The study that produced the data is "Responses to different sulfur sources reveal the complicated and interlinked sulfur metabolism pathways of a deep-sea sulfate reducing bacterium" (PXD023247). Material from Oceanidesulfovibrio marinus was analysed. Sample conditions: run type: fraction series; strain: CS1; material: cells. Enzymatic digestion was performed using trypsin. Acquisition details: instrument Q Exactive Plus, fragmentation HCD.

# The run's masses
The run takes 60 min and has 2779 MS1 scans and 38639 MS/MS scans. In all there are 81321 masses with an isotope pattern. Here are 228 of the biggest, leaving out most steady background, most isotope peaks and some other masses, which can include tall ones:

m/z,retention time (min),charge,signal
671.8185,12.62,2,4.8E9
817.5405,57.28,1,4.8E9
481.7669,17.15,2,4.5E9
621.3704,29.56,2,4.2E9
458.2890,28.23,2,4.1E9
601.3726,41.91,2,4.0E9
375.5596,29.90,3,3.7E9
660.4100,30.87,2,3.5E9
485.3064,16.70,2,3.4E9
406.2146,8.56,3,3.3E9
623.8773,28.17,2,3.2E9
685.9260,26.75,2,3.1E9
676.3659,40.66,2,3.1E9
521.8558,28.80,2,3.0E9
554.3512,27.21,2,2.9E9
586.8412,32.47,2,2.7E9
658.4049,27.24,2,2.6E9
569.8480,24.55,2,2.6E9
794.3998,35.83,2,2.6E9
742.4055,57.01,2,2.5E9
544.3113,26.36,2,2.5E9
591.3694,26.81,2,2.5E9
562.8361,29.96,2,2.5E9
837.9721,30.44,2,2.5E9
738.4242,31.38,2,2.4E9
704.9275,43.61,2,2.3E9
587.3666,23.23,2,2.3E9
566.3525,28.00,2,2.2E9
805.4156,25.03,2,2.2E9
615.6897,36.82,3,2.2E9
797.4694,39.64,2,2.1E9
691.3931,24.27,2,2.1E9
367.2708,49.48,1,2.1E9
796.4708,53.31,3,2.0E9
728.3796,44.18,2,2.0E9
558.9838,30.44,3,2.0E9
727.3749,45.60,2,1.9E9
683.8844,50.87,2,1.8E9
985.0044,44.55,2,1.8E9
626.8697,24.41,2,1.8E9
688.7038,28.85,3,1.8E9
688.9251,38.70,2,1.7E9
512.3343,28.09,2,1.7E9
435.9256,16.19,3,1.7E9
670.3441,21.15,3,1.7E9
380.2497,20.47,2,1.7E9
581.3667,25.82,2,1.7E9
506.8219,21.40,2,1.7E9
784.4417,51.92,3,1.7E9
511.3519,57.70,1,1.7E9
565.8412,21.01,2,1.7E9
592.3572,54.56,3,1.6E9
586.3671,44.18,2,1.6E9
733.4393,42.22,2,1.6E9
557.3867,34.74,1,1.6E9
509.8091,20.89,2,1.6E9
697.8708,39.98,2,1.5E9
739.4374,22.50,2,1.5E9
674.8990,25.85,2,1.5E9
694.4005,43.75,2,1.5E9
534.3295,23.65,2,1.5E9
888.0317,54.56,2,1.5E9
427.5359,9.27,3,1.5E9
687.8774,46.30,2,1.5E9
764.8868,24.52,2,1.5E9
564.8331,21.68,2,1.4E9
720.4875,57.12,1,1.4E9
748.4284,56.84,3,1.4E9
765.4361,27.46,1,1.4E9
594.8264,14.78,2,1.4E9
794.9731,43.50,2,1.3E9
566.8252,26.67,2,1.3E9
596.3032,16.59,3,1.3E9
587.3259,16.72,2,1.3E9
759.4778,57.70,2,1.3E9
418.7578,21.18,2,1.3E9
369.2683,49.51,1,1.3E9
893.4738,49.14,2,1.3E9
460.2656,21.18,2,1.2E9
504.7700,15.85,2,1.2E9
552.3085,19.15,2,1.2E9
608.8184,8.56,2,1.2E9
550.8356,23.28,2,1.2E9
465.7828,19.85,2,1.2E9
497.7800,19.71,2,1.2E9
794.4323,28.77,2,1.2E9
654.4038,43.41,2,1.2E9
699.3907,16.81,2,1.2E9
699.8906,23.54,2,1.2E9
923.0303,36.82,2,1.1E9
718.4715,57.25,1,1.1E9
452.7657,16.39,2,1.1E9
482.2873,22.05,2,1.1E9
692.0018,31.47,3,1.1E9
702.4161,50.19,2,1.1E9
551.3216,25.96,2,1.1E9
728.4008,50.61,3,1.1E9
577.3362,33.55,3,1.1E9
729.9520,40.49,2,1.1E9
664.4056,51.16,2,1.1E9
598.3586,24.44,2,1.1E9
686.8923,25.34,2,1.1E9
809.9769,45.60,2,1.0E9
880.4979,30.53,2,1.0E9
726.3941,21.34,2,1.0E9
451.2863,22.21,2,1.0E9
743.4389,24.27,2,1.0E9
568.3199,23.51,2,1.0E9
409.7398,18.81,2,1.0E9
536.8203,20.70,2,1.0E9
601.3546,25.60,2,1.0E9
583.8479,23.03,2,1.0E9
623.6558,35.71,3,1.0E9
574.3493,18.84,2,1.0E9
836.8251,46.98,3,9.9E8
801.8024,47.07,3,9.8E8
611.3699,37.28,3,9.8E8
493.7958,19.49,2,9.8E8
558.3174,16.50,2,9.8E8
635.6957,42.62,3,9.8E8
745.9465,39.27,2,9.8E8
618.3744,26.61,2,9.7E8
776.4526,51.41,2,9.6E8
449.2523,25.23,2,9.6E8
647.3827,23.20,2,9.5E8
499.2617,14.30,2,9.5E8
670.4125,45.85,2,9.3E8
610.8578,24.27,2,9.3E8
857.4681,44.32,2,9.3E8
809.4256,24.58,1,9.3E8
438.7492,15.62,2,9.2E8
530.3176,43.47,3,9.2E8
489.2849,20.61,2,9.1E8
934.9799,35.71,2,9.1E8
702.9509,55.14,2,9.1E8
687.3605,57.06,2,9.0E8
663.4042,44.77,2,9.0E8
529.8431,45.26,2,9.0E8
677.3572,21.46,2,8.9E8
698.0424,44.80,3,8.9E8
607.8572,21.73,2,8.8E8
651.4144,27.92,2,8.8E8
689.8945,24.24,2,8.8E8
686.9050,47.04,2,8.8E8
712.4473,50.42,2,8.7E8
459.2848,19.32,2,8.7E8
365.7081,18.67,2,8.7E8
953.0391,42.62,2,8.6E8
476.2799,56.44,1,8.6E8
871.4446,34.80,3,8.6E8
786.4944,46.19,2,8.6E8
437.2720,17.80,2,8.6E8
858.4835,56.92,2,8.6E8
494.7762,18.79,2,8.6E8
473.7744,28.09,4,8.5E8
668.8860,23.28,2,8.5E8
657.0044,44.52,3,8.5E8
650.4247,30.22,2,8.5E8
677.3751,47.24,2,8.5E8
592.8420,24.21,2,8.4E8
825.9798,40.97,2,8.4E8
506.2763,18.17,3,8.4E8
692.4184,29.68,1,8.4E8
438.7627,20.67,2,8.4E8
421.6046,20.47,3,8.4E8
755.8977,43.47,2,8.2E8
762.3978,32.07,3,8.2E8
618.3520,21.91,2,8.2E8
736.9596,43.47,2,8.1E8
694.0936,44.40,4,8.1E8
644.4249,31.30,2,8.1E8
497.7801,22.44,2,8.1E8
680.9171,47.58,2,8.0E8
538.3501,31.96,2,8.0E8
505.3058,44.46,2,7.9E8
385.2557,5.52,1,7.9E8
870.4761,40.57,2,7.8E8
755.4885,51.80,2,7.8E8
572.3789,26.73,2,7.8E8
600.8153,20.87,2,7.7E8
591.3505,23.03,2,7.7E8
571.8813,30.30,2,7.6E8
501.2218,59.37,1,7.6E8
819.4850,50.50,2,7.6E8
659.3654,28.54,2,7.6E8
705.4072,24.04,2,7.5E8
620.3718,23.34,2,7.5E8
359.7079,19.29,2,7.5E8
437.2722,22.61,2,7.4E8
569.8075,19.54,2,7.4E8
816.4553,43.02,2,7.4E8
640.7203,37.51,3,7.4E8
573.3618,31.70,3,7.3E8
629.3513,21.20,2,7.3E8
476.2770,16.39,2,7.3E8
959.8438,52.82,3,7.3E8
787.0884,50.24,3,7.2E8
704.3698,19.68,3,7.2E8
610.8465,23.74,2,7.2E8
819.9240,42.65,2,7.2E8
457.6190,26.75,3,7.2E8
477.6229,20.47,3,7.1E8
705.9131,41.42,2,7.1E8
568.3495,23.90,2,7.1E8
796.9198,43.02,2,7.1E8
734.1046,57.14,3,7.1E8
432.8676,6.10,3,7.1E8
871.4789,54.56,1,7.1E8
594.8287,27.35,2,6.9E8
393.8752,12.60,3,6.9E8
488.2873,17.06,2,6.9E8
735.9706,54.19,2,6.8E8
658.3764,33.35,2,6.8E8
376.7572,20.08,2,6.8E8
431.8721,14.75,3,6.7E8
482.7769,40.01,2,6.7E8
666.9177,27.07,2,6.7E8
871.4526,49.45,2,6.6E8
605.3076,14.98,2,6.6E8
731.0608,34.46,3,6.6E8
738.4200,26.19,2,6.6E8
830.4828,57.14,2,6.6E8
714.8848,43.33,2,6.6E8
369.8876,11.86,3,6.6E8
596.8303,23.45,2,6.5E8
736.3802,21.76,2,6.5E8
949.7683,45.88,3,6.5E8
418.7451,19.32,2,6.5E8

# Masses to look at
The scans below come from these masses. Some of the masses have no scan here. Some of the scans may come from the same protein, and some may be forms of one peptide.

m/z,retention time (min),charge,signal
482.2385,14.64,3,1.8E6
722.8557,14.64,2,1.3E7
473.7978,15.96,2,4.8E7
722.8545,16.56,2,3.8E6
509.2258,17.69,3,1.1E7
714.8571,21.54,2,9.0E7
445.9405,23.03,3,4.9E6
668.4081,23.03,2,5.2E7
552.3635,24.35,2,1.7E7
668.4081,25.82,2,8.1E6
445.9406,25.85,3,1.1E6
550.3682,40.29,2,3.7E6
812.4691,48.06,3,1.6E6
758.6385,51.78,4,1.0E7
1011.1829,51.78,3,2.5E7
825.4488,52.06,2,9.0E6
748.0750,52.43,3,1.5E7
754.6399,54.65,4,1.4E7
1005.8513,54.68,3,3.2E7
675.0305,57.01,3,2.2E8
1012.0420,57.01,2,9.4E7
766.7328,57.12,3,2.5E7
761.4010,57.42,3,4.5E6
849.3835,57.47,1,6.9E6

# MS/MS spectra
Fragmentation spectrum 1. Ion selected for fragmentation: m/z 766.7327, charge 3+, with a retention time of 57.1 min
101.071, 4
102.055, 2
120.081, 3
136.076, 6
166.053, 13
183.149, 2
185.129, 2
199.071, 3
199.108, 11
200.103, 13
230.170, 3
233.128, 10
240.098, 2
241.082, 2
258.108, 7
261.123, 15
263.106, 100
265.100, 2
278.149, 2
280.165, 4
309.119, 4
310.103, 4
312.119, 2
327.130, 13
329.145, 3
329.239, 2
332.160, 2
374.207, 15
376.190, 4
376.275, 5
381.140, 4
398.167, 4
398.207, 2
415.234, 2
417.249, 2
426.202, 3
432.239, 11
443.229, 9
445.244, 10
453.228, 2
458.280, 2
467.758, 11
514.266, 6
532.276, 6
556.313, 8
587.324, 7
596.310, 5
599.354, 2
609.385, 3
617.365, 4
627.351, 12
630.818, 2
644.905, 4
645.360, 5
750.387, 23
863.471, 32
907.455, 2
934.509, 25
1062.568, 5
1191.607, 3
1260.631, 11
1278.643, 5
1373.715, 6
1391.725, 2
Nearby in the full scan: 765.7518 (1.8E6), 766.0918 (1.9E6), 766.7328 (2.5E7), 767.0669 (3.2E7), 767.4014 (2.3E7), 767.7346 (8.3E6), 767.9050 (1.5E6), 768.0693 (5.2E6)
Ion assignments:
  166.053 y_1
  263.106 y_2
  376.190 y_3
  907.455 y_8
  329.239 b_1
  458.280 b_2
  587.324 b_3
  750.387 b_4
  863.471 b_5
  934.509 b_6
  1062.568 b_7
  1191.607 b_8
  1278.643 b_9
  1391.725 b_10
  199.108 y_2-CH4SO
  1260.631 b_9-H2O
  1373.715 b_10-H2O
  185.129 internal-LA
  200.103 internal-AQ
  233.128 internal-PY-CO
  240.098 internal-QE-H2O
  258.108 internal-QE
  261.123 internal-PY
  329.145 internal-AQE
  374.207 internal-IPY
  445.244 internal-PYLA
  532.276 internal-PYLAS
  645.360 internal-PYLASL
  101.071 imm. Q
  102.055 imm. E
  136.076 imm. Y
  230.170 whole tag
Peptide matches:
1. (tmt)-VEEYLAQESIPYLASLPM(ox) | 0.99
Protein: (4Fe-4S)-binding protein (E8L03_20465, A0ABX6NLA5)

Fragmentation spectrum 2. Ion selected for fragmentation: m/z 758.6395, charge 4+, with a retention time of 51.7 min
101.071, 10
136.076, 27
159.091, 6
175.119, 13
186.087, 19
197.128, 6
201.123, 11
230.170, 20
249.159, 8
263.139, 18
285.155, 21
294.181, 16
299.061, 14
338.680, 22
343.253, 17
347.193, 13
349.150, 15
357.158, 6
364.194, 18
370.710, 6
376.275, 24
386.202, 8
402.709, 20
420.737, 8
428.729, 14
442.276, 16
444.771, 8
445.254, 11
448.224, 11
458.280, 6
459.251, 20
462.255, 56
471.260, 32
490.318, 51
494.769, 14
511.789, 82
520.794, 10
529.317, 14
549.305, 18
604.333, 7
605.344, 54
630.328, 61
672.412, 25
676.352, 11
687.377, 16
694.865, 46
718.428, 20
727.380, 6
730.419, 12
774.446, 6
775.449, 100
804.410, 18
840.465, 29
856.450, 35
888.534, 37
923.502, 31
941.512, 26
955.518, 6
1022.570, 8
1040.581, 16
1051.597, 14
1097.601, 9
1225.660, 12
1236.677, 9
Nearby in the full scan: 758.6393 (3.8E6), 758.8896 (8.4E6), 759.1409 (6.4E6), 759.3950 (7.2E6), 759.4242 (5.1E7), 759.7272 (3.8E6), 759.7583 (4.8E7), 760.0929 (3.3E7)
Ion assignments:
  175.119 y_1
  856.450 y_7
  428.729 y_7++
  955.518 y_8
  458.280 b_2
  529.317 b_3
  676.352 b_4
  804.410 b_5
  386.202 y_3-NH3
  101.071 imm. Q
  230.170 whole tag
Peptide matches:
1. (tmt)-DIAM(ox)QIAASSPVC(cam)VASTEVPQDLLDR | 0.90
Protein: Elongation factor Ts (tsf, A0A6P1ZKE4)
Likely interfering peptide: (tmt)-EVGDPLTVGQYLGLDNK(tmt) (3+, m/z 759.42): y_1 376.275, y_2 490.318, y_3 605.344, b_4 630.328, y_4 718.428, b_5 727.380, y_5 775.449, b_6 840.465, y_6 888.534, b_7 941.512, b_8 1040.581, y_7 1051.597, b_9 1097.601, b_10 1225.660, y_9 1236.677

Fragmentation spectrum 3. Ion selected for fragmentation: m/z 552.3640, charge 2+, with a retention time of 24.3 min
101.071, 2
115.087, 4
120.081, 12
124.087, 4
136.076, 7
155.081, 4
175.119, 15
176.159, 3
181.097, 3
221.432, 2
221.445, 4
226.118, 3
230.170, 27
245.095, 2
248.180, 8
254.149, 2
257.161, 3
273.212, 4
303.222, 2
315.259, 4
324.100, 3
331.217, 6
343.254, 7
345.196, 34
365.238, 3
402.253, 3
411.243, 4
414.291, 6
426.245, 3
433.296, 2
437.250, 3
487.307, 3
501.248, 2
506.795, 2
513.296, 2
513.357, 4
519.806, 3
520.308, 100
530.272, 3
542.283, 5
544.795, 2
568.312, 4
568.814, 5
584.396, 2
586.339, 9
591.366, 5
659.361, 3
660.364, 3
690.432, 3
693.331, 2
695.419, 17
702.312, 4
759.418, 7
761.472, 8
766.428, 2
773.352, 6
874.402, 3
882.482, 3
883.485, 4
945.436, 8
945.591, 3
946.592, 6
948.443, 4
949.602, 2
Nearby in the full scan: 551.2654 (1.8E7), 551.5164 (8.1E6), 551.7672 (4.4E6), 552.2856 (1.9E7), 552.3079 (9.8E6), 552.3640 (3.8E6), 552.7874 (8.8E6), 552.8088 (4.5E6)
Ion assignments:
  433.296 y_2
  591.366 y_4
  690.432 y_5
  761.472 y_6
  343.254 b_1
  414.291 b_2
  513.357 b_3
  584.396 b_4
  315.259 a_1
  230.170 whole tag
Peptide matches:
1. (tmt)-IAVASGK(tmt) | 0.90
Protein: (4Fe-4S)-binding protein (E8L03_20465, A0ABX6NLA5)

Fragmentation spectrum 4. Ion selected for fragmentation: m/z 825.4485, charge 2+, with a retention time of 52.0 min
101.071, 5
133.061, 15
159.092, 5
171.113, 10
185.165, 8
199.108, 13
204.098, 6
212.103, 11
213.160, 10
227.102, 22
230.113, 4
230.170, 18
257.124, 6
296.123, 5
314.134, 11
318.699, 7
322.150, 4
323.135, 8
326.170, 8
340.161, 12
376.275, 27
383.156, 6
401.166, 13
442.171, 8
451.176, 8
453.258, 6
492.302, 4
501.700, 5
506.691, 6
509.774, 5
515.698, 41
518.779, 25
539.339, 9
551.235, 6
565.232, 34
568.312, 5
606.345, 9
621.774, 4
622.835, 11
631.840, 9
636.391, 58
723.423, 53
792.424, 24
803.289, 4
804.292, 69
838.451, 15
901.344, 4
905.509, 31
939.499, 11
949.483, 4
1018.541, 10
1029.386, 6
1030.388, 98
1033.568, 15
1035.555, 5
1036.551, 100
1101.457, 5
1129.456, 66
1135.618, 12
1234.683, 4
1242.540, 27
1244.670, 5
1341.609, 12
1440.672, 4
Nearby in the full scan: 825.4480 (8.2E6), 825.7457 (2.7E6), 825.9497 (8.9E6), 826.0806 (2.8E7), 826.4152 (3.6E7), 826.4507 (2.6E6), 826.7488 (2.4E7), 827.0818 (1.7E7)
Ion assignments: none
Peptide matches: none found

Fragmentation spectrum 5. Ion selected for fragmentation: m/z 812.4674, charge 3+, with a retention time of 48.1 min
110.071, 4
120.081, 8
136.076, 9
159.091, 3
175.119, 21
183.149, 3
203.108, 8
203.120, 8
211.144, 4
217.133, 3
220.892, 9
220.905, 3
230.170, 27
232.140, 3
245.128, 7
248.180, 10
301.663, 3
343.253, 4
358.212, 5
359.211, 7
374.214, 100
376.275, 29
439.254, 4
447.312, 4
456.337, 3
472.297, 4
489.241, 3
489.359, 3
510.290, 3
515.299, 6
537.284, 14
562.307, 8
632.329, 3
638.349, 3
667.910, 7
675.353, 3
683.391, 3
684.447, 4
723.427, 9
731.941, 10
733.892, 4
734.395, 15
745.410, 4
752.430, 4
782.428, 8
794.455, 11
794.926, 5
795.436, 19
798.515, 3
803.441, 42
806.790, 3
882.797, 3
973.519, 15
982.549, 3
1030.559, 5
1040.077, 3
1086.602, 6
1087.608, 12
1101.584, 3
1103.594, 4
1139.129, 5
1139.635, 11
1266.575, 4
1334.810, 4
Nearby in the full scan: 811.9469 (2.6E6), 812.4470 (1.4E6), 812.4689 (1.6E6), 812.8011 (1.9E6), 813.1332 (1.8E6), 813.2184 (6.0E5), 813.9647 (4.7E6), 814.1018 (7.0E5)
Ion assignments:
  376.275 y_1
  1334.810 y_7
  667.910 y_7++
  731.941 y_8++
  982.549 y_12++
  359.211 b_1
  472.297 b_2
  632.329 b_3
  745.410 b_4
  973.519 b_6
  1101.584 b_7
  1030.559 b_13++
  723.427 y_8-NH3++
  806.790 precursor-NH3+++
  358.212 internal-PFI
  120.081 imm. F
  230.170 whole tag
Peptide matches:
1. (tmt)-EIC(cam)LLDQPFIK(tmt)EDK(tmt) | 0.99
Protein: Elongation factor Ts (tsf, A0A6P1ZKE4)

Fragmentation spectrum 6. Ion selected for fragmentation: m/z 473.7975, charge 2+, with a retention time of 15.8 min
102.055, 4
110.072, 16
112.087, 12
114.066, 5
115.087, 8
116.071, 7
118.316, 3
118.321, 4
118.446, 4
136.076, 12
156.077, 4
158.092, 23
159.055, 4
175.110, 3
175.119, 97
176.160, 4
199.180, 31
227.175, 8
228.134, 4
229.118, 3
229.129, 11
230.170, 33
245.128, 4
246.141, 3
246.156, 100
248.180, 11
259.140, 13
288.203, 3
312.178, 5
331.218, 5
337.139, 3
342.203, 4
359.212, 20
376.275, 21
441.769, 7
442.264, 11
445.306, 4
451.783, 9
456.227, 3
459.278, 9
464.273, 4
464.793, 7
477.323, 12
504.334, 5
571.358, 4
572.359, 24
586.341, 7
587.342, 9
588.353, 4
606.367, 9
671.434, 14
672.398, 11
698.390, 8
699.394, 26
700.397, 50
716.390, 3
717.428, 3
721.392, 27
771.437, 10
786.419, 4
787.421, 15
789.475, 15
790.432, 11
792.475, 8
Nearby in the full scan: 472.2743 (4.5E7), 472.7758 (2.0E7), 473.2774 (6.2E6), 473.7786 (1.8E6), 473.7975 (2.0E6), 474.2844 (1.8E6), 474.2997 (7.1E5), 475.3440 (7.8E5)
Ion assignments:
  175.119 y_1
  459.278 b_3
  572.359 b_4
  671.434 b_5
  158.092 y_1-NH3
  259.140 y_2-NH3
  464.793 precursor-H2O++
  112.087 imm. R-NH3
  230.170 whole tag
Peptide matches:
1. (tmt)-GTALVTR | 0.95
Protein: mannose-1-phosphate guanylyltransferase (E8L03_01180, A0ABX6NCU4)

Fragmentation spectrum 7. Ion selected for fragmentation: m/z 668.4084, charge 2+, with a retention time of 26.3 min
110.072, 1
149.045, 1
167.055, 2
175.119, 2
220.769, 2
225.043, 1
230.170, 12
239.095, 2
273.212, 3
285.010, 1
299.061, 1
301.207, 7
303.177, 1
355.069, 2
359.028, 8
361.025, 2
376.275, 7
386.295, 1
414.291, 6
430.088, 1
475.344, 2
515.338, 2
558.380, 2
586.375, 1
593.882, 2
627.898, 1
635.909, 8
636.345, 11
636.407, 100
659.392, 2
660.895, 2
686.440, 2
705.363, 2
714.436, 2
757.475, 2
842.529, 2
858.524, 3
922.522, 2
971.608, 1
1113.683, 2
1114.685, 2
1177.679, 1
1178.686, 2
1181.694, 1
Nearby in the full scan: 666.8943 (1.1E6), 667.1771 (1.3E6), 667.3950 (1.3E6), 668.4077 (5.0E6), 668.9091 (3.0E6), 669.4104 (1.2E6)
Ion assignments:
  376.275 y_1
  475.344 y_2
  922.522 y_6
  301.207 b_1
  414.291 b_2
  515.338 b_3
  586.375 b_4
  714.436 b_5
  757.475 y_5-CH4SO
  858.524 y_6-CH4SO
  971.608 y_7-CH4SO
  273.212 a_1
  386.295 a_2
  558.380 a_4
  686.440 a_5
  636.407 precursor-CH4SO++
  230.170 whole tag
Peptide matches:
1. (tmt)-AITAQM(ox)VK(tmt) | 0.99
Protein: Elongation factor Ts (tsf, A0A6P1ZKE4)

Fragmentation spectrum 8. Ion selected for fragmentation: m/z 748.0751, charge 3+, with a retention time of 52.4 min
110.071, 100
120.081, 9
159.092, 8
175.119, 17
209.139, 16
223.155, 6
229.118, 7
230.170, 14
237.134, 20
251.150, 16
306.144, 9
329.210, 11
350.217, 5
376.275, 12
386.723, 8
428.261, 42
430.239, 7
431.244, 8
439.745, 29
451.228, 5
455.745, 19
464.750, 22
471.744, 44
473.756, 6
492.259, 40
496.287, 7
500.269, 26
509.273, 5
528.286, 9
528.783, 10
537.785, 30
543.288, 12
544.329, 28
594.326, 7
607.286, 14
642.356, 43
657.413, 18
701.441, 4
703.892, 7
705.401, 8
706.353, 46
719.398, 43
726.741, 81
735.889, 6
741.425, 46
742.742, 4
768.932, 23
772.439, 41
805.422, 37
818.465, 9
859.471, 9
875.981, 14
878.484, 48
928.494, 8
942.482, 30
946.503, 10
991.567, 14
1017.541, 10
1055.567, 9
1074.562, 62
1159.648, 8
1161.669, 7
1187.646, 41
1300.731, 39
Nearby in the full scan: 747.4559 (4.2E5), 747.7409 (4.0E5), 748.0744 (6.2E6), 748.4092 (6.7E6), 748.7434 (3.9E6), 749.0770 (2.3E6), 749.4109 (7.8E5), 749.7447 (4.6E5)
Ion assignments:
  175.119 y_1
  492.259 y_4
  607.286 y_5
  706.353 y_6
  805.422 y_7
  942.482 y_8
  471.744 y_8++
  1055.567 y_9
  528.286 y_9++
  735.889 y_14++
  431.244 b_2
  544.329 b_3
  657.413 b_4
  772.439 b_5
  859.471 b_6
  946.503 b_7
  1017.541 b_8
  1074.562 b_9
  1187.646 b_10
  1300.731 b_11
  719.398 b_12++
  768.932 b_13++
  818.465 b_14++
  875.981 b_15++
  428.261 y_4-CH4SO
  543.288 y_5-CH4SO
  642.356 y_6-CH4SO
  741.425 y_7-CH4SO
  878.484 y_8-CH4SO
  439.745 y_8-CH4SO++
  991.567 y_9-CH4SO
  496.287 y_9-CH4SO++
  1161.669 y_11-CH4SO
  703.892 y_14-CH4SO++
  928.494 b_7-H2O
  1159.648 a_10
  726.741 precursor-CH4SO+++
  209.139 internal-HV-CO
  223.155 internal-LH-CO
  229.118 internal-LD
  237.134 internal-HV
  251.150 internal-LH
  350.217 internal-LHV
  451.228 internal-HVVD
  110.071 imm. H
  230.170 whole tag
  528.783 y_9++ iso1
Peptide matches:
1. (tmt)-SNILDSSAGLLHVVDGLM(ox)R | 0.99
Protein: (4Fe-4S)-binding protein (E8L03_20465, A0ABX6NLA5)

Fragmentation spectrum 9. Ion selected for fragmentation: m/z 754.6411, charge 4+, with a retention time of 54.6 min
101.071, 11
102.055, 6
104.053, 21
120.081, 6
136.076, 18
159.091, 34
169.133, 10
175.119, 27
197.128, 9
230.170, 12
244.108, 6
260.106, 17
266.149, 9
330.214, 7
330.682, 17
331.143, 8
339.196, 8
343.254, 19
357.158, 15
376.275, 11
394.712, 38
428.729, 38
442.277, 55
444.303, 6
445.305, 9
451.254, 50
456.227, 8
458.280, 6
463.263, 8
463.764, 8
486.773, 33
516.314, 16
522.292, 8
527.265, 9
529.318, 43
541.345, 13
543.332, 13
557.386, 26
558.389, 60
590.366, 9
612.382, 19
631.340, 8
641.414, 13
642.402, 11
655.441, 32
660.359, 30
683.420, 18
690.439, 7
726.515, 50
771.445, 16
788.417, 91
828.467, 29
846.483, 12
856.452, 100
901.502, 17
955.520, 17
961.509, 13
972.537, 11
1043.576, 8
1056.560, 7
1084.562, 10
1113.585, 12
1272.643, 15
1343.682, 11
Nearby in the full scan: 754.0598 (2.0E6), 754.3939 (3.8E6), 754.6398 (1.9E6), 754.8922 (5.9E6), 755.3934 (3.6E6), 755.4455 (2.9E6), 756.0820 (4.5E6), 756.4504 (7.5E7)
Compared with scan 2, the neutral mass is about 15.99 Da lighter. Recurring here: scan 2's b_2, b_3, y_1, y_7, y_7++ and y_8. Moved by the same mass: that scan's b_4 to 660.359, b_5 to 788.417.
Ion assignments:
  175.119 y_1
  516.314 y_4
  631.340 y_5
  856.452 y_7
  428.729 y_7++
  955.520 y_8
  1084.562 y_9
  1272.643 y_11
  1343.682 y_12
  458.280 b_2
  529.318 b_3
  660.359 b_4
  788.417 b_5
  901.502 b_6
  972.537 b_7
  1043.576 b_8
  1113.585 b_9-NH3
  331.143 internal-AMQ
  357.158 internal-PVC(cam)
  456.227 internal-PVC(cam)V
  527.265 internal-PVC(cam)VA
  101.071 imm. Q
  102.055 imm. E
  104.053 imm. M
  230.170 whole tag
Peptide matches:
1. (tmt)-DIAMQIAASSPVC(cam)VASTEVPQDLLDR | 0.98
Protein: Elongation factor Ts (tsf, A0A6P1ZKE4)
Likely interfering peptide: (tmt)-VVDVEGPMGWDYAAVPLGR (3+, m/z 754.06): y_4 442.277, y_5 541.345, b_3 543.332, y_6 612.382, b_4 642.402, y_7 683.420, b_5 771.445, b_6 828.467, y_8 846.483, y_9 961.509, b_8 1056.560

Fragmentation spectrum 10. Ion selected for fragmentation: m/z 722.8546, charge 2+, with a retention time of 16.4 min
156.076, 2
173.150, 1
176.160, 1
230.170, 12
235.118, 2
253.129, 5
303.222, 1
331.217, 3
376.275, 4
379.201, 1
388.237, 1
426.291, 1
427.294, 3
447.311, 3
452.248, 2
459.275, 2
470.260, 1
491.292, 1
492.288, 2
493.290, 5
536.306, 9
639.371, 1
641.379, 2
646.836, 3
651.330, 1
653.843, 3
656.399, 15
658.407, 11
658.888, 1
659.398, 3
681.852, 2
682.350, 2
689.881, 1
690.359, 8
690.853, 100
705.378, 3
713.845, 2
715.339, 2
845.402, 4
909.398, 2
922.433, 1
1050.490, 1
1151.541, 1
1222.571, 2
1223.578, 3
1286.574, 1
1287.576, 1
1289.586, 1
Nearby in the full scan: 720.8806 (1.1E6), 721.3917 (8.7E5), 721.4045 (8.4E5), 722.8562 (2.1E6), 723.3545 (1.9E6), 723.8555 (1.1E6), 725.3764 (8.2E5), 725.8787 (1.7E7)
Ion assignments:
  376.275 y_1
  536.306 y_2
  651.330 y_3
  331.217 b_1
  388.237 b_2
  459.275 b_3
  909.398 b_7
  922.433 y_6-CH4SO
  1050.490 y_8-CH4SO
  845.402 b_7-CH4SO
  303.222 a_1
  690.853 precursor-CH4SO++
  713.845 precursor-H2O++
  230.170 whole tag
Peptide matches:
1. (tmt)-TGAGMM(ox)DC(cam)K(tmt) | 0.45
2. (tmt)-TGAGM(ox)MDC(cam)K(tmt) | 0.40
The doubt is over which residue is modified.
Protein: Elongation factor Ts (tsf, A0A6P1ZKE4)

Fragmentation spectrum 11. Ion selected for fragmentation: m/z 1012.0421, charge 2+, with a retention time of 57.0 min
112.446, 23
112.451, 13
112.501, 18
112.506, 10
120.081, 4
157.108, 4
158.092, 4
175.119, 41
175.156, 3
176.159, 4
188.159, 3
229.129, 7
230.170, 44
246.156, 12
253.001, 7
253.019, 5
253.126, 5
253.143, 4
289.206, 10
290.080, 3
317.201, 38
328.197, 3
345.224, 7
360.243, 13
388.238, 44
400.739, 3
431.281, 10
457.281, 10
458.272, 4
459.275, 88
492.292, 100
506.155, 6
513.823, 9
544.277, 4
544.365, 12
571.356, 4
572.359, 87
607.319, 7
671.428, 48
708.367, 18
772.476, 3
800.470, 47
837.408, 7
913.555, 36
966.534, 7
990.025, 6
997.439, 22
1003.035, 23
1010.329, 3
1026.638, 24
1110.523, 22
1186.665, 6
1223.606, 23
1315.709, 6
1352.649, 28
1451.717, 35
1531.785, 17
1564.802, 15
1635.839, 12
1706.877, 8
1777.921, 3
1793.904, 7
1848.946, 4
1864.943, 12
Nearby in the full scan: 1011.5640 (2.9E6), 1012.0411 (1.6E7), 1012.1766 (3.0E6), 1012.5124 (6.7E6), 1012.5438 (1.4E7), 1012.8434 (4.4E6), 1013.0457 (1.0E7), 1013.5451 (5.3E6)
Ion assignments:
  175.119 y_1
  246.156 y_2
  345.224 y_3
  492.292 y_4
  607.319 y_5
  708.367 y_6
  837.408 y_7
  997.439 y_8
  1110.523 y_9
  1223.606 y_10
  1352.649 y_11
  1451.717 y_12
  1564.802 y_13
  1635.839 y_14
  1706.877 y_15
  317.201 b_1
  388.238 b_2
  459.275 b_3
  572.359 b_4
  671.428 b_5
  800.470 b_6
  913.555 b_7
  1026.638 b_8
  1186.665 b_9
  1315.709 b_10
  1531.785 b_12
  1777.921 b_14
  1848.946 b_15
  157.108 y_1-H2O
  158.092 y_1-NH3
  229.129 y_2-NH3
  328.197 y_3-NH3
  289.206 a_1
  360.243 a_2
  431.281 a_3
  544.365 a_4
  772.476 a_6
  1003.035 precursor-H2O++
  290.080 internal-C(cam)E
  506.155 internal-C(cam)ETD
  120.081 imm. F
  230.170 whole tag
Peptide matches:
1. (tmt)-SAAIVELLC(cam)ETDFVAR | 0.99
Protein: Elongation factor Ts (tsf, A0A6P1ZKE4)

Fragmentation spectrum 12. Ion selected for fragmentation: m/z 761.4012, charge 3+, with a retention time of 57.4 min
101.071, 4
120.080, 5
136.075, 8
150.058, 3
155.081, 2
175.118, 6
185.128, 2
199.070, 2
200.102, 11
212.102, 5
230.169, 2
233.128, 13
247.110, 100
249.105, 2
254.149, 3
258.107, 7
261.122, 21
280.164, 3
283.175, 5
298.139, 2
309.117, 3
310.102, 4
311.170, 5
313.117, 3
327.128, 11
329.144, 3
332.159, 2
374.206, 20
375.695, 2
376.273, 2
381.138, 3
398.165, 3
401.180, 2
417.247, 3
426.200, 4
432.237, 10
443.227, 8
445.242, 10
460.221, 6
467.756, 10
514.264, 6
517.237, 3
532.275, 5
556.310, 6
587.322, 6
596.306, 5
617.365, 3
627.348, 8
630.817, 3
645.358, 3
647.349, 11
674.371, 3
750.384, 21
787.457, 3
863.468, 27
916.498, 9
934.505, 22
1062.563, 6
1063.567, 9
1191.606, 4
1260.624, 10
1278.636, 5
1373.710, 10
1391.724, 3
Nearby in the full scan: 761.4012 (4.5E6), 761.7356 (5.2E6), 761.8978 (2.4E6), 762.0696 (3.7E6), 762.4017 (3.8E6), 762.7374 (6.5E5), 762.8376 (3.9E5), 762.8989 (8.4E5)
Against scan 1, the neutral mass is about 15.99 Da lighter. The peaks in common include scan 1's b_3, b_4, b_5, b_6, b_7, b_8, b_9 and b_10. Moved by the same mass: scan 1's y_1 to 150.058, y_2 to 247.110.
Ion assignments:
  150.058 y_1
  247.110 y_2
  587.322 b_3
  750.384 b_4
  863.468 b_5
  934.505 b_6
  1062.563 b_7
  1191.606 b_8
  1278.636 b_9
  1391.724 b_10
  916.498 b_6-H2O
  1260.624 b_9-H2O
  1373.710 b_10-H2O
  185.128 internal-LA
  200.102 internal-AQ
  233.128 internal-PY-CO
  258.107 internal-QE
  261.122 internal-PY
  329.144 internal-AQE
  374.206 internal-IPY
  445.242 internal-PYLA
  532.275 internal-PYLAS
  645.358 internal-PYLASL
  101.071 imm. Q
  136.075 imm. Y
  230.169 whole tag
Peptide matches:
1. (tmt)-VEEYLAQESIPYLASLPM | 0.99
Protein: (4Fe-4S)-binding protein (E8L03_20465, A0ABX6NLA5)

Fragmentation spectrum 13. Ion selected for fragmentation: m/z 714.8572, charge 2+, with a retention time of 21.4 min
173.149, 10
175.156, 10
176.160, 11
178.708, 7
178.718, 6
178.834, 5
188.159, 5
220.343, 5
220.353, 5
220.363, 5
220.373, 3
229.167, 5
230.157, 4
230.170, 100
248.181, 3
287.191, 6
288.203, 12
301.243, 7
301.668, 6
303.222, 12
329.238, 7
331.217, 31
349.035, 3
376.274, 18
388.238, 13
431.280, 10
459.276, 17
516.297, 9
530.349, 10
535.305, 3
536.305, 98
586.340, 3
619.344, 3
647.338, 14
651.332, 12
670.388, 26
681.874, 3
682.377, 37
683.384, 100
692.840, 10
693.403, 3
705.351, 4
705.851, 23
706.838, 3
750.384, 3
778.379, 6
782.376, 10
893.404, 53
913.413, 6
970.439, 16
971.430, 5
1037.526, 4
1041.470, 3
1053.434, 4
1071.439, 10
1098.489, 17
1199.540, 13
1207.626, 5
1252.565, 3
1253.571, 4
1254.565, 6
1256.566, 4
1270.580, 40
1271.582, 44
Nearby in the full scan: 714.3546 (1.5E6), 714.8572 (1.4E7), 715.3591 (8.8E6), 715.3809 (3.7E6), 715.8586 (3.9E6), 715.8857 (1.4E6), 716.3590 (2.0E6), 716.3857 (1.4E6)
Ion assignments:
  376.274 y_1
  536.305 y_2
  651.332 y_3
  782.376 y_4
  913.413 y_5
  970.439 y_6
  1041.470 y_7
  1098.489 y_8
  331.217 b_1
  388.238 b_2
  459.276 b_3
  516.297 b_4
  647.338 b_5
  778.379 b_6
  893.404 b_7
  1053.434 b_8
  303.222 a_1
  431.280 a_3
  619.344 a_5
  750.384 a_6
  705.851 precursor-H2O++
  230.170 whole tag
Peptide matches:
1. (tmt)-TGAGMMDC(cam)K(tmt) | 0.99
Protein: Elongation factor Ts (tsf, A0A6P1ZKE4)

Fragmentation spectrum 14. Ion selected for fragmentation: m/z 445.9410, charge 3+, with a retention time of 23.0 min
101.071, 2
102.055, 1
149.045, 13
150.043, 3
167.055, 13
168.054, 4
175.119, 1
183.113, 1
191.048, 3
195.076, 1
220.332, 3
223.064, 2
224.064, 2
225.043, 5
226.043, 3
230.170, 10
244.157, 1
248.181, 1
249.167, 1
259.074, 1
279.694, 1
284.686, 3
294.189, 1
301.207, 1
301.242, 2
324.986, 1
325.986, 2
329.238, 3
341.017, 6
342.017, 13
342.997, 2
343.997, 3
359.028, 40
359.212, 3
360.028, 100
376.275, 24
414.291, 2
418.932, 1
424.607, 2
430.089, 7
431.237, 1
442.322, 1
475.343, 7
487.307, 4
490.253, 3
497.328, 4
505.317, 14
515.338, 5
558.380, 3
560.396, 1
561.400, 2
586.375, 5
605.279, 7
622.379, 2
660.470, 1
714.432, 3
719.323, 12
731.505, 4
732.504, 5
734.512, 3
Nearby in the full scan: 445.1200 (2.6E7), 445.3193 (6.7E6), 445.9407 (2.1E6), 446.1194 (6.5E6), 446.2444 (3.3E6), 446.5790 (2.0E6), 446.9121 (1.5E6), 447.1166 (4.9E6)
Same neutral mass as scan 7, at another charge, but 3 min earlier. The peaks in common include scan 7's b_1, b_2, b_3, b_4, b_5, y_1 and y_2.
Ion assignments:
  376.275 y_1
  475.343 y_2
  622.379 y_3
  301.207 b_1
  414.291 b_2
  515.338 b_3
  586.375 b_4
  714.432 b_5
  497.328 b_3-H2O
  558.380 a_4
  424.607 precursor-CH4SO+++
  101.071 imm. Q
  230.170 whole tag
Peptide matches:
1. (tmt)-AITAQM(ox)VK(tmt) | 0.90
Protein: Elongation factor Ts (tsf, A0A6P1ZKE4)

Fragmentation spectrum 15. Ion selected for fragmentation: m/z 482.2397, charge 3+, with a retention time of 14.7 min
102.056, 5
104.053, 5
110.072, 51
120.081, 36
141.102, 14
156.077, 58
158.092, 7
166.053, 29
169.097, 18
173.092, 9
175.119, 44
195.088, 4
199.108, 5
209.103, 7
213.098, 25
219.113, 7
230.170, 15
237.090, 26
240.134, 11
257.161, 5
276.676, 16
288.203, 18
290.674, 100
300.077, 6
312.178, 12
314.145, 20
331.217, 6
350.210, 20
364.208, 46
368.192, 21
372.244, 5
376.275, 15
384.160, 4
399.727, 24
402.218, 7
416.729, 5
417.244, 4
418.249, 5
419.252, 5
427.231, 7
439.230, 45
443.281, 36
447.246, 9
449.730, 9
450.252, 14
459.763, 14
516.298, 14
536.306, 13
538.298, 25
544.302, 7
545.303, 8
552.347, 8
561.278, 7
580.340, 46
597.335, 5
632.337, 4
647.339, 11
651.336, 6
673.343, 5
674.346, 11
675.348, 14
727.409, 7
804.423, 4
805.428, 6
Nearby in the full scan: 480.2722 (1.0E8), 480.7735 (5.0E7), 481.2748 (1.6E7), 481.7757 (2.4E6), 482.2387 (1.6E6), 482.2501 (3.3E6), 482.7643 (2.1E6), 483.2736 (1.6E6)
Compared with scan 13, the neutral mass is about 16.00 Da heavier. Shared peaks include that scan's b_1, b_4, b_5, y_1, y_2 and y_3.
Ion assignments:
  376.275 y_1
  536.306 y_2
  651.336 y_3
  331.217 b_1
  516.298 b_4
  647.339 b_5
  104.053 imm. M
  230.170 whole tag
Peptide matches:
1. (tmt)-TGAGMM(ox)DC(cam)K(tmt) | 0.85
Protein: Elongation factor Ts (tsf, A0A6P1ZKE4)

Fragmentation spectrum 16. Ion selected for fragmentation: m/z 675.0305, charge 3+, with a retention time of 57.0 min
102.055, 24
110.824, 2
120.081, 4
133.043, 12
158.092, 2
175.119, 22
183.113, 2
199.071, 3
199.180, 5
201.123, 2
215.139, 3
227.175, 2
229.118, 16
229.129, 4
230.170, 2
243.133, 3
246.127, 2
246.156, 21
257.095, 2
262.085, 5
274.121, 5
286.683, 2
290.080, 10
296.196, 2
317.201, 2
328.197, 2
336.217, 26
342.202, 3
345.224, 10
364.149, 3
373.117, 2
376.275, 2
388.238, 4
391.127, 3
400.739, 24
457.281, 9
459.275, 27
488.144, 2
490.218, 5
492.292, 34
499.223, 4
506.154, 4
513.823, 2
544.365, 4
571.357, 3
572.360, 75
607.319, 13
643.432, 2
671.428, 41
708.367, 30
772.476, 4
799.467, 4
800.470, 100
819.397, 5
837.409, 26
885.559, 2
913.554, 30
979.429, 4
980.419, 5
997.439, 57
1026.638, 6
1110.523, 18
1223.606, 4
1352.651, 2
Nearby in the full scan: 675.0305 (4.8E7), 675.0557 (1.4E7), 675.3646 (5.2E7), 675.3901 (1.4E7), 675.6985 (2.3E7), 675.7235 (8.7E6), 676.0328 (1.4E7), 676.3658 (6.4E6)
The same neutral mass as scan 11, in a different charge state and at about the same time. The peaks in common include scan 11's y_4, y_5, y_6, y_7, y_8, y_9, y_10 and y_11.
Ion assignments:
  175.119 y_1
  246.156 y_2
  345.224 y_3
  492.292 y_4
  607.319 y_5
  708.367 y_6
  837.409 y_7
  997.439 y_8
  499.223 y_8++
  1110.523 y_9
  1223.606 y_10
  1352.651 y_11
  317.201 b_1
  388.238 b_2
  459.275 b_3
  572.360 b_4
  671.428 b_5
  800.470 b_6
  913.554 b_7
  1026.638 b_8
  158.092 y_1-NH3
  229.129 y_2-NH3
  328.197 y_3-NH3
  819.397 y_7-H2O
  979.429 y_8-H2O
  980.419 y_8-NH3
  490.218 y_8-H2O++
  544.365 a_4
  643.432 a_5
  772.476 a_6
  885.559 a_7
  199.180 internal-LL-CO
  201.123 internal-VE-CO
  215.139 internal-EL-CO
  227.175 internal-LL
  229.118 internal-VE
  243.133 internal-EL
  246.127 internal-LC(cam)-CO
  262.085 internal-C(cam)E-CO
  274.121 internal-LC(cam)
  290.080 internal-C(cam)E
  342.202 internal-IVE
  364.149 internal-TDF
  373.117 internal-C(cam)ET-H2O
  391.127 internal-C(cam)ET
  506.154 internal-C(cam)ETD
  102.055 imm. E
  120.081 imm. F
  133.043 imm. C(cam)
  230.170 whole tag
Peptide matches:
1. (tmt)-SAAIVELLC(cam)ETDFVAR | 0.99
Protein: Elongation factor Ts (tsf, A0A6P1ZKE4)

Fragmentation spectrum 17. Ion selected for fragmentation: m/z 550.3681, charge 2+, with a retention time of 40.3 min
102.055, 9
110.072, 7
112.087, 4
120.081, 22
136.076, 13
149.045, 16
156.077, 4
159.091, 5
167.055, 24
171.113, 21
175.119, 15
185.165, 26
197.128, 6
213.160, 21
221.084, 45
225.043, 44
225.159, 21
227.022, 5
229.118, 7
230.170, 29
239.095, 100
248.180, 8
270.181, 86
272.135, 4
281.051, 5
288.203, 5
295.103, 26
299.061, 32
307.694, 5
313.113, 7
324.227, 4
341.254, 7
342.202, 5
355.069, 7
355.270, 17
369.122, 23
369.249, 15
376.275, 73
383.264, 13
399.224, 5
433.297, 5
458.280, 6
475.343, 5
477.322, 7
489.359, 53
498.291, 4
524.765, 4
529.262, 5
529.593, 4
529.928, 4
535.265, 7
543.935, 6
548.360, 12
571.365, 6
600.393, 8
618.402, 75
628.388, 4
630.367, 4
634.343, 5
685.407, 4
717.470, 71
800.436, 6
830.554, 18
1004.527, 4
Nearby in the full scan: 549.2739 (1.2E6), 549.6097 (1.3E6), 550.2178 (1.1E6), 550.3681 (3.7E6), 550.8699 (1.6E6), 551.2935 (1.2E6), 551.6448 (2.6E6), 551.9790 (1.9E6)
Ion assignments:
  376.275 y_1
  489.359 y_2
  618.402 y_3
  717.470 y_4
  830.554 y_5
  171.113 b_2
  270.181 b_3
  383.264 b_4
  600.393 y_3-H2O
  355.270 a_4
  342.202 internal-IVE
  369.249 internal-GVIV
  102.055 imm. E
  230.170 whole tag
Peptide matches:
1. IGVIVELK(tmt) | 0.99
Protein: Elongation factor Ts (tsf, A0A6P1ZKE4)

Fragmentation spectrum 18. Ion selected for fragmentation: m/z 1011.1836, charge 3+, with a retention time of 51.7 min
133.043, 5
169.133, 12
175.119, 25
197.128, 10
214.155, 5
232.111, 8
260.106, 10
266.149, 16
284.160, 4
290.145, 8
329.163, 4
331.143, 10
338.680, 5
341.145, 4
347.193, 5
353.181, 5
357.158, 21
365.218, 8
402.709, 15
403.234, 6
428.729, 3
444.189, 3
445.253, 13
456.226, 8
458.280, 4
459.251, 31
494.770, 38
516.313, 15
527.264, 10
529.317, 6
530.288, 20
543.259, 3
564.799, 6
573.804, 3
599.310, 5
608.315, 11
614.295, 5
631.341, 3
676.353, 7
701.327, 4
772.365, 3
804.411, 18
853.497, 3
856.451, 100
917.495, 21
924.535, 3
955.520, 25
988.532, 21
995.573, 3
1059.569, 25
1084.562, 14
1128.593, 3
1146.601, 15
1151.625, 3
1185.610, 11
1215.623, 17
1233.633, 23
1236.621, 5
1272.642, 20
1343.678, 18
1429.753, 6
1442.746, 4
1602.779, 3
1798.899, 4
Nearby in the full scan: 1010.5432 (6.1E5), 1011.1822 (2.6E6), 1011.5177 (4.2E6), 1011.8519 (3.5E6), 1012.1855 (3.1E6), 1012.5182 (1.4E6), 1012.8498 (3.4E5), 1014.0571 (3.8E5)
Same neutral mass as scan 2, at another charge and at about the same time. Recurring here: that scan's b_2, b_3, b_4, b_5, y_1, y_7, y_7++ and y_8.
Ion assignments:
  175.119 y_1
  290.145 y_2
  516.313 y_4
  631.341 y_5
  856.451 y_7
  428.729 y_7++
  955.520 y_8
  1084.562 y_9
  1185.610 y_10
  1272.642 y_11
  1343.678 y_12
  1442.746 y_13
  1602.779 y_14
  1798.899 y_16
  458.280 b_2
  529.317 b_3
  676.353 b_4
  804.411 b_5
  917.495 b_6
  988.532 b_7
  1059.569 b_8
  1146.601 b_9
  1233.633 b_10
  1429.753 b_12
  853.497 b_6-CH4SO
  924.535 b_7-CH4SO
  995.573 b_8-CH4SO
  1128.593 b_9-H2O
  1215.623 b_10-H2O
  169.133 internal-PV-CO
  197.128 internal-PV
  232.111 internal-VC(cam)-CO
  260.106 internal-VC(cam)
  266.149 internal-SPV-H2O
  284.160 internal-SPV
  331.143 internal-C(cam)VA
  341.145 internal-PQD
  357.158 internal-PVC(cam)
  444.189 internal-SPVC(cam)
  456.226 internal-PVC(cam)V
  527.264 internal-PVC(cam)VA
  614.295 internal-PVC(cam)VAS
  133.043 imm. C(cam)
Peptide matches:
1. (tmt)-DIAM(ox)QIAASSPVC(cam)VASTEVPQDLLDR | 0.99
Protein: Elongation factor Ts (tsf, A0A6P1ZKE4)

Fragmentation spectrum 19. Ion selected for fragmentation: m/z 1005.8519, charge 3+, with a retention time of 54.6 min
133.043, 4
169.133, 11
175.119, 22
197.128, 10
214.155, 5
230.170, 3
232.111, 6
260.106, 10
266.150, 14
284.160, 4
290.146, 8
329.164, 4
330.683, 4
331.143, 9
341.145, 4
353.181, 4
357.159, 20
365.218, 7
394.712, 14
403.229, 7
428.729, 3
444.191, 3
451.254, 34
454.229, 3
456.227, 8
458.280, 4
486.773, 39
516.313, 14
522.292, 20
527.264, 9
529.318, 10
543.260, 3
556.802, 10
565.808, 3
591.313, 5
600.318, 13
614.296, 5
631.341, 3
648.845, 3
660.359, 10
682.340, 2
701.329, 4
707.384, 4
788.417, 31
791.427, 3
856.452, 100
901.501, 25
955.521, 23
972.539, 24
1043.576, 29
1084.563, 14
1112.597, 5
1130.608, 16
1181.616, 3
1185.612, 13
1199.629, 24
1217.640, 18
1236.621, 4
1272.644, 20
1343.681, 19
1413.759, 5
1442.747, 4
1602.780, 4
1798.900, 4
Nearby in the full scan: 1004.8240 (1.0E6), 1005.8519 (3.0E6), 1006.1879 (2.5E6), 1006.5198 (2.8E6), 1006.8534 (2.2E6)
Same neutral mass as scan 9, at another charge and at about the same time. Recurring here: that scan's y_4, y_5, y_7, y_7++, y_8, y_9, y_11 and y_12.
Ion assignments:
  175.119 y_1
  290.146 y_2
  403.229 y_3
  516.313 y_4
  631.341 y_5
  856.452 y_7
  428.729 y_7++
  955.521 y_8
  1084.563 y_9
  1185.612 y_10
  1272.644 y_11
  1343.681 y_12
  1442.747 y_13
  1602.780 y_14
  1798.900 y_16
  458.280 b_2
  529.318 b_3
  660.359 b_4
  788.417 b_5
  901.501 b_6
  972.539 b_7
  1043.576 b_8
  1130.608 b_9
  1217.640 b_10
  1413.759 b_12
  1112.597 b_9-H2O
  1199.629 b_10-H2O
  169.133 internal-PV-CO
  197.128 internal-PV
  232.111 internal-MQ-CO
  260.106 internal-MQ
  266.150 internal-SPV-H2O
  284.160 internal-SPV
  331.143 internal-AMQ
  341.145 internal-PQD
  357.159 internal-PVC(cam)
  444.191 internal-SPVC(cam)
  454.229 internal-EVPQ
  456.227 internal-PVC(cam)V
  527.264 internal-PVC(cam)VA
  614.296 internal-PVC(cam)VAS
  682.340 internal-PQDLLD
  133.043 imm. C(cam)
  230.170 whole tag
Peptide matches:
1. (tmt)-DIAMQIAASSPVC(cam)VASTEVPQDLLDR | 0.99
Protein: Elongation factor Ts (tsf, A0A6P1ZKE4)

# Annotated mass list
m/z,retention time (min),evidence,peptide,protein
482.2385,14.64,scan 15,(tmt)-TGAGMM(ox)DC(cam)K(tmt),tsf
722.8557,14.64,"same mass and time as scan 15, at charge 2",(tmt)-TGAGMM(ox)DC(cam)K(tmt),tsf
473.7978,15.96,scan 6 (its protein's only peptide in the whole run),(tmt)-GTALVTR,mannose-1-phosphate guanylyltransferase (A0ABX6NCU4) (rests on one peptide)
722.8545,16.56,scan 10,(tmt)-TGAGMM(ox)DC(cam)K(tmt) (site uncertain),tsf
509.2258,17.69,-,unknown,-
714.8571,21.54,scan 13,(tmt)-TGAGMMDC(cam)K(tmt),tsf
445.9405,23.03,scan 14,(tmt)-AITAQM(ox)VK(tmt),tsf
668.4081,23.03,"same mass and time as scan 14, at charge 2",(tmt)-AITAQM(ox)VK(tmt),tsf
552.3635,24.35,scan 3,(tmt)-IAVASGK(tmt),(4Fe-4S)-binding protein (A0ABX6NLA5)
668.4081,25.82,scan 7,(tmt)-AITAQM(ox)VK(tmt),tsf
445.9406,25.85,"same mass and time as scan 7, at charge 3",(tmt)-AITAQM(ox)VK(tmt),tsf
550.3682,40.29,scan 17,IGVIVELK(tmt),tsf
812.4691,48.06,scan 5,(tmt)-EIC(cam)LLDQPFIK(tmt)EDK(tmt),tsf
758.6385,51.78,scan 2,(tmt)-DIAM(ox)QIAASSPVC(cam)VASTEVPQDLLDR,tsf
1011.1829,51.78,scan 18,(tmt)-DIAM(ox)QIAASSPVC(cam)VASTEVPQDLLDR,tsf
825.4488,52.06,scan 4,unknown,-
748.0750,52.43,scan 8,(tmt)-SNILDSSAGLLHVVDGLM(ox)R,(4Fe-4S)-binding protein (A0ABX6NLA5)
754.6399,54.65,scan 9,(tmt)-DIAMQIAASSPVC(cam)VASTEVPQDLLDR,tsf
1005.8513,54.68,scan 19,(tmt)-DIAMQIAASSPVC(cam)VASTEVPQDLLDR,tsf
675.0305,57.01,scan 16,(tmt)-SAAIVELLC(cam)ETDFVAR,tsf
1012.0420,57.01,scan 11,(tmt)-SAAIVELLC(cam)ETDFVAR,tsf
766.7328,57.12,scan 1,(tmt)-VEEYLAQESIPYLASLPM(ox),(4Fe-4S)-binding protein (A0ABX6NLA5)
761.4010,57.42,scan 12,(tmt)-VEEYLAQESIPYLASLPM,(4Fe-4S)-binding protein (A0ABX6NLA5)
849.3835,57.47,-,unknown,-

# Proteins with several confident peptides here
- Scans 1, 3, 8 and 12: 3 peptides of (4Fe-4S)-binding protein (E8L03_20465, A0ABX6NLA5). These scans cover residues 3-9, 133-151 and 247-264 of its 308 residues.
- Scans 2, 5, 7, 9, 10, 11, 13, 14, 15, 16, 17, 18 and 19: 6 peptides of Elongation factor Ts (tsf, A0A6P1ZKE4). These scans cover residues 2-9, 15-23, 70-85, 174-181, 199-224 and 257-270 of its 303 residues.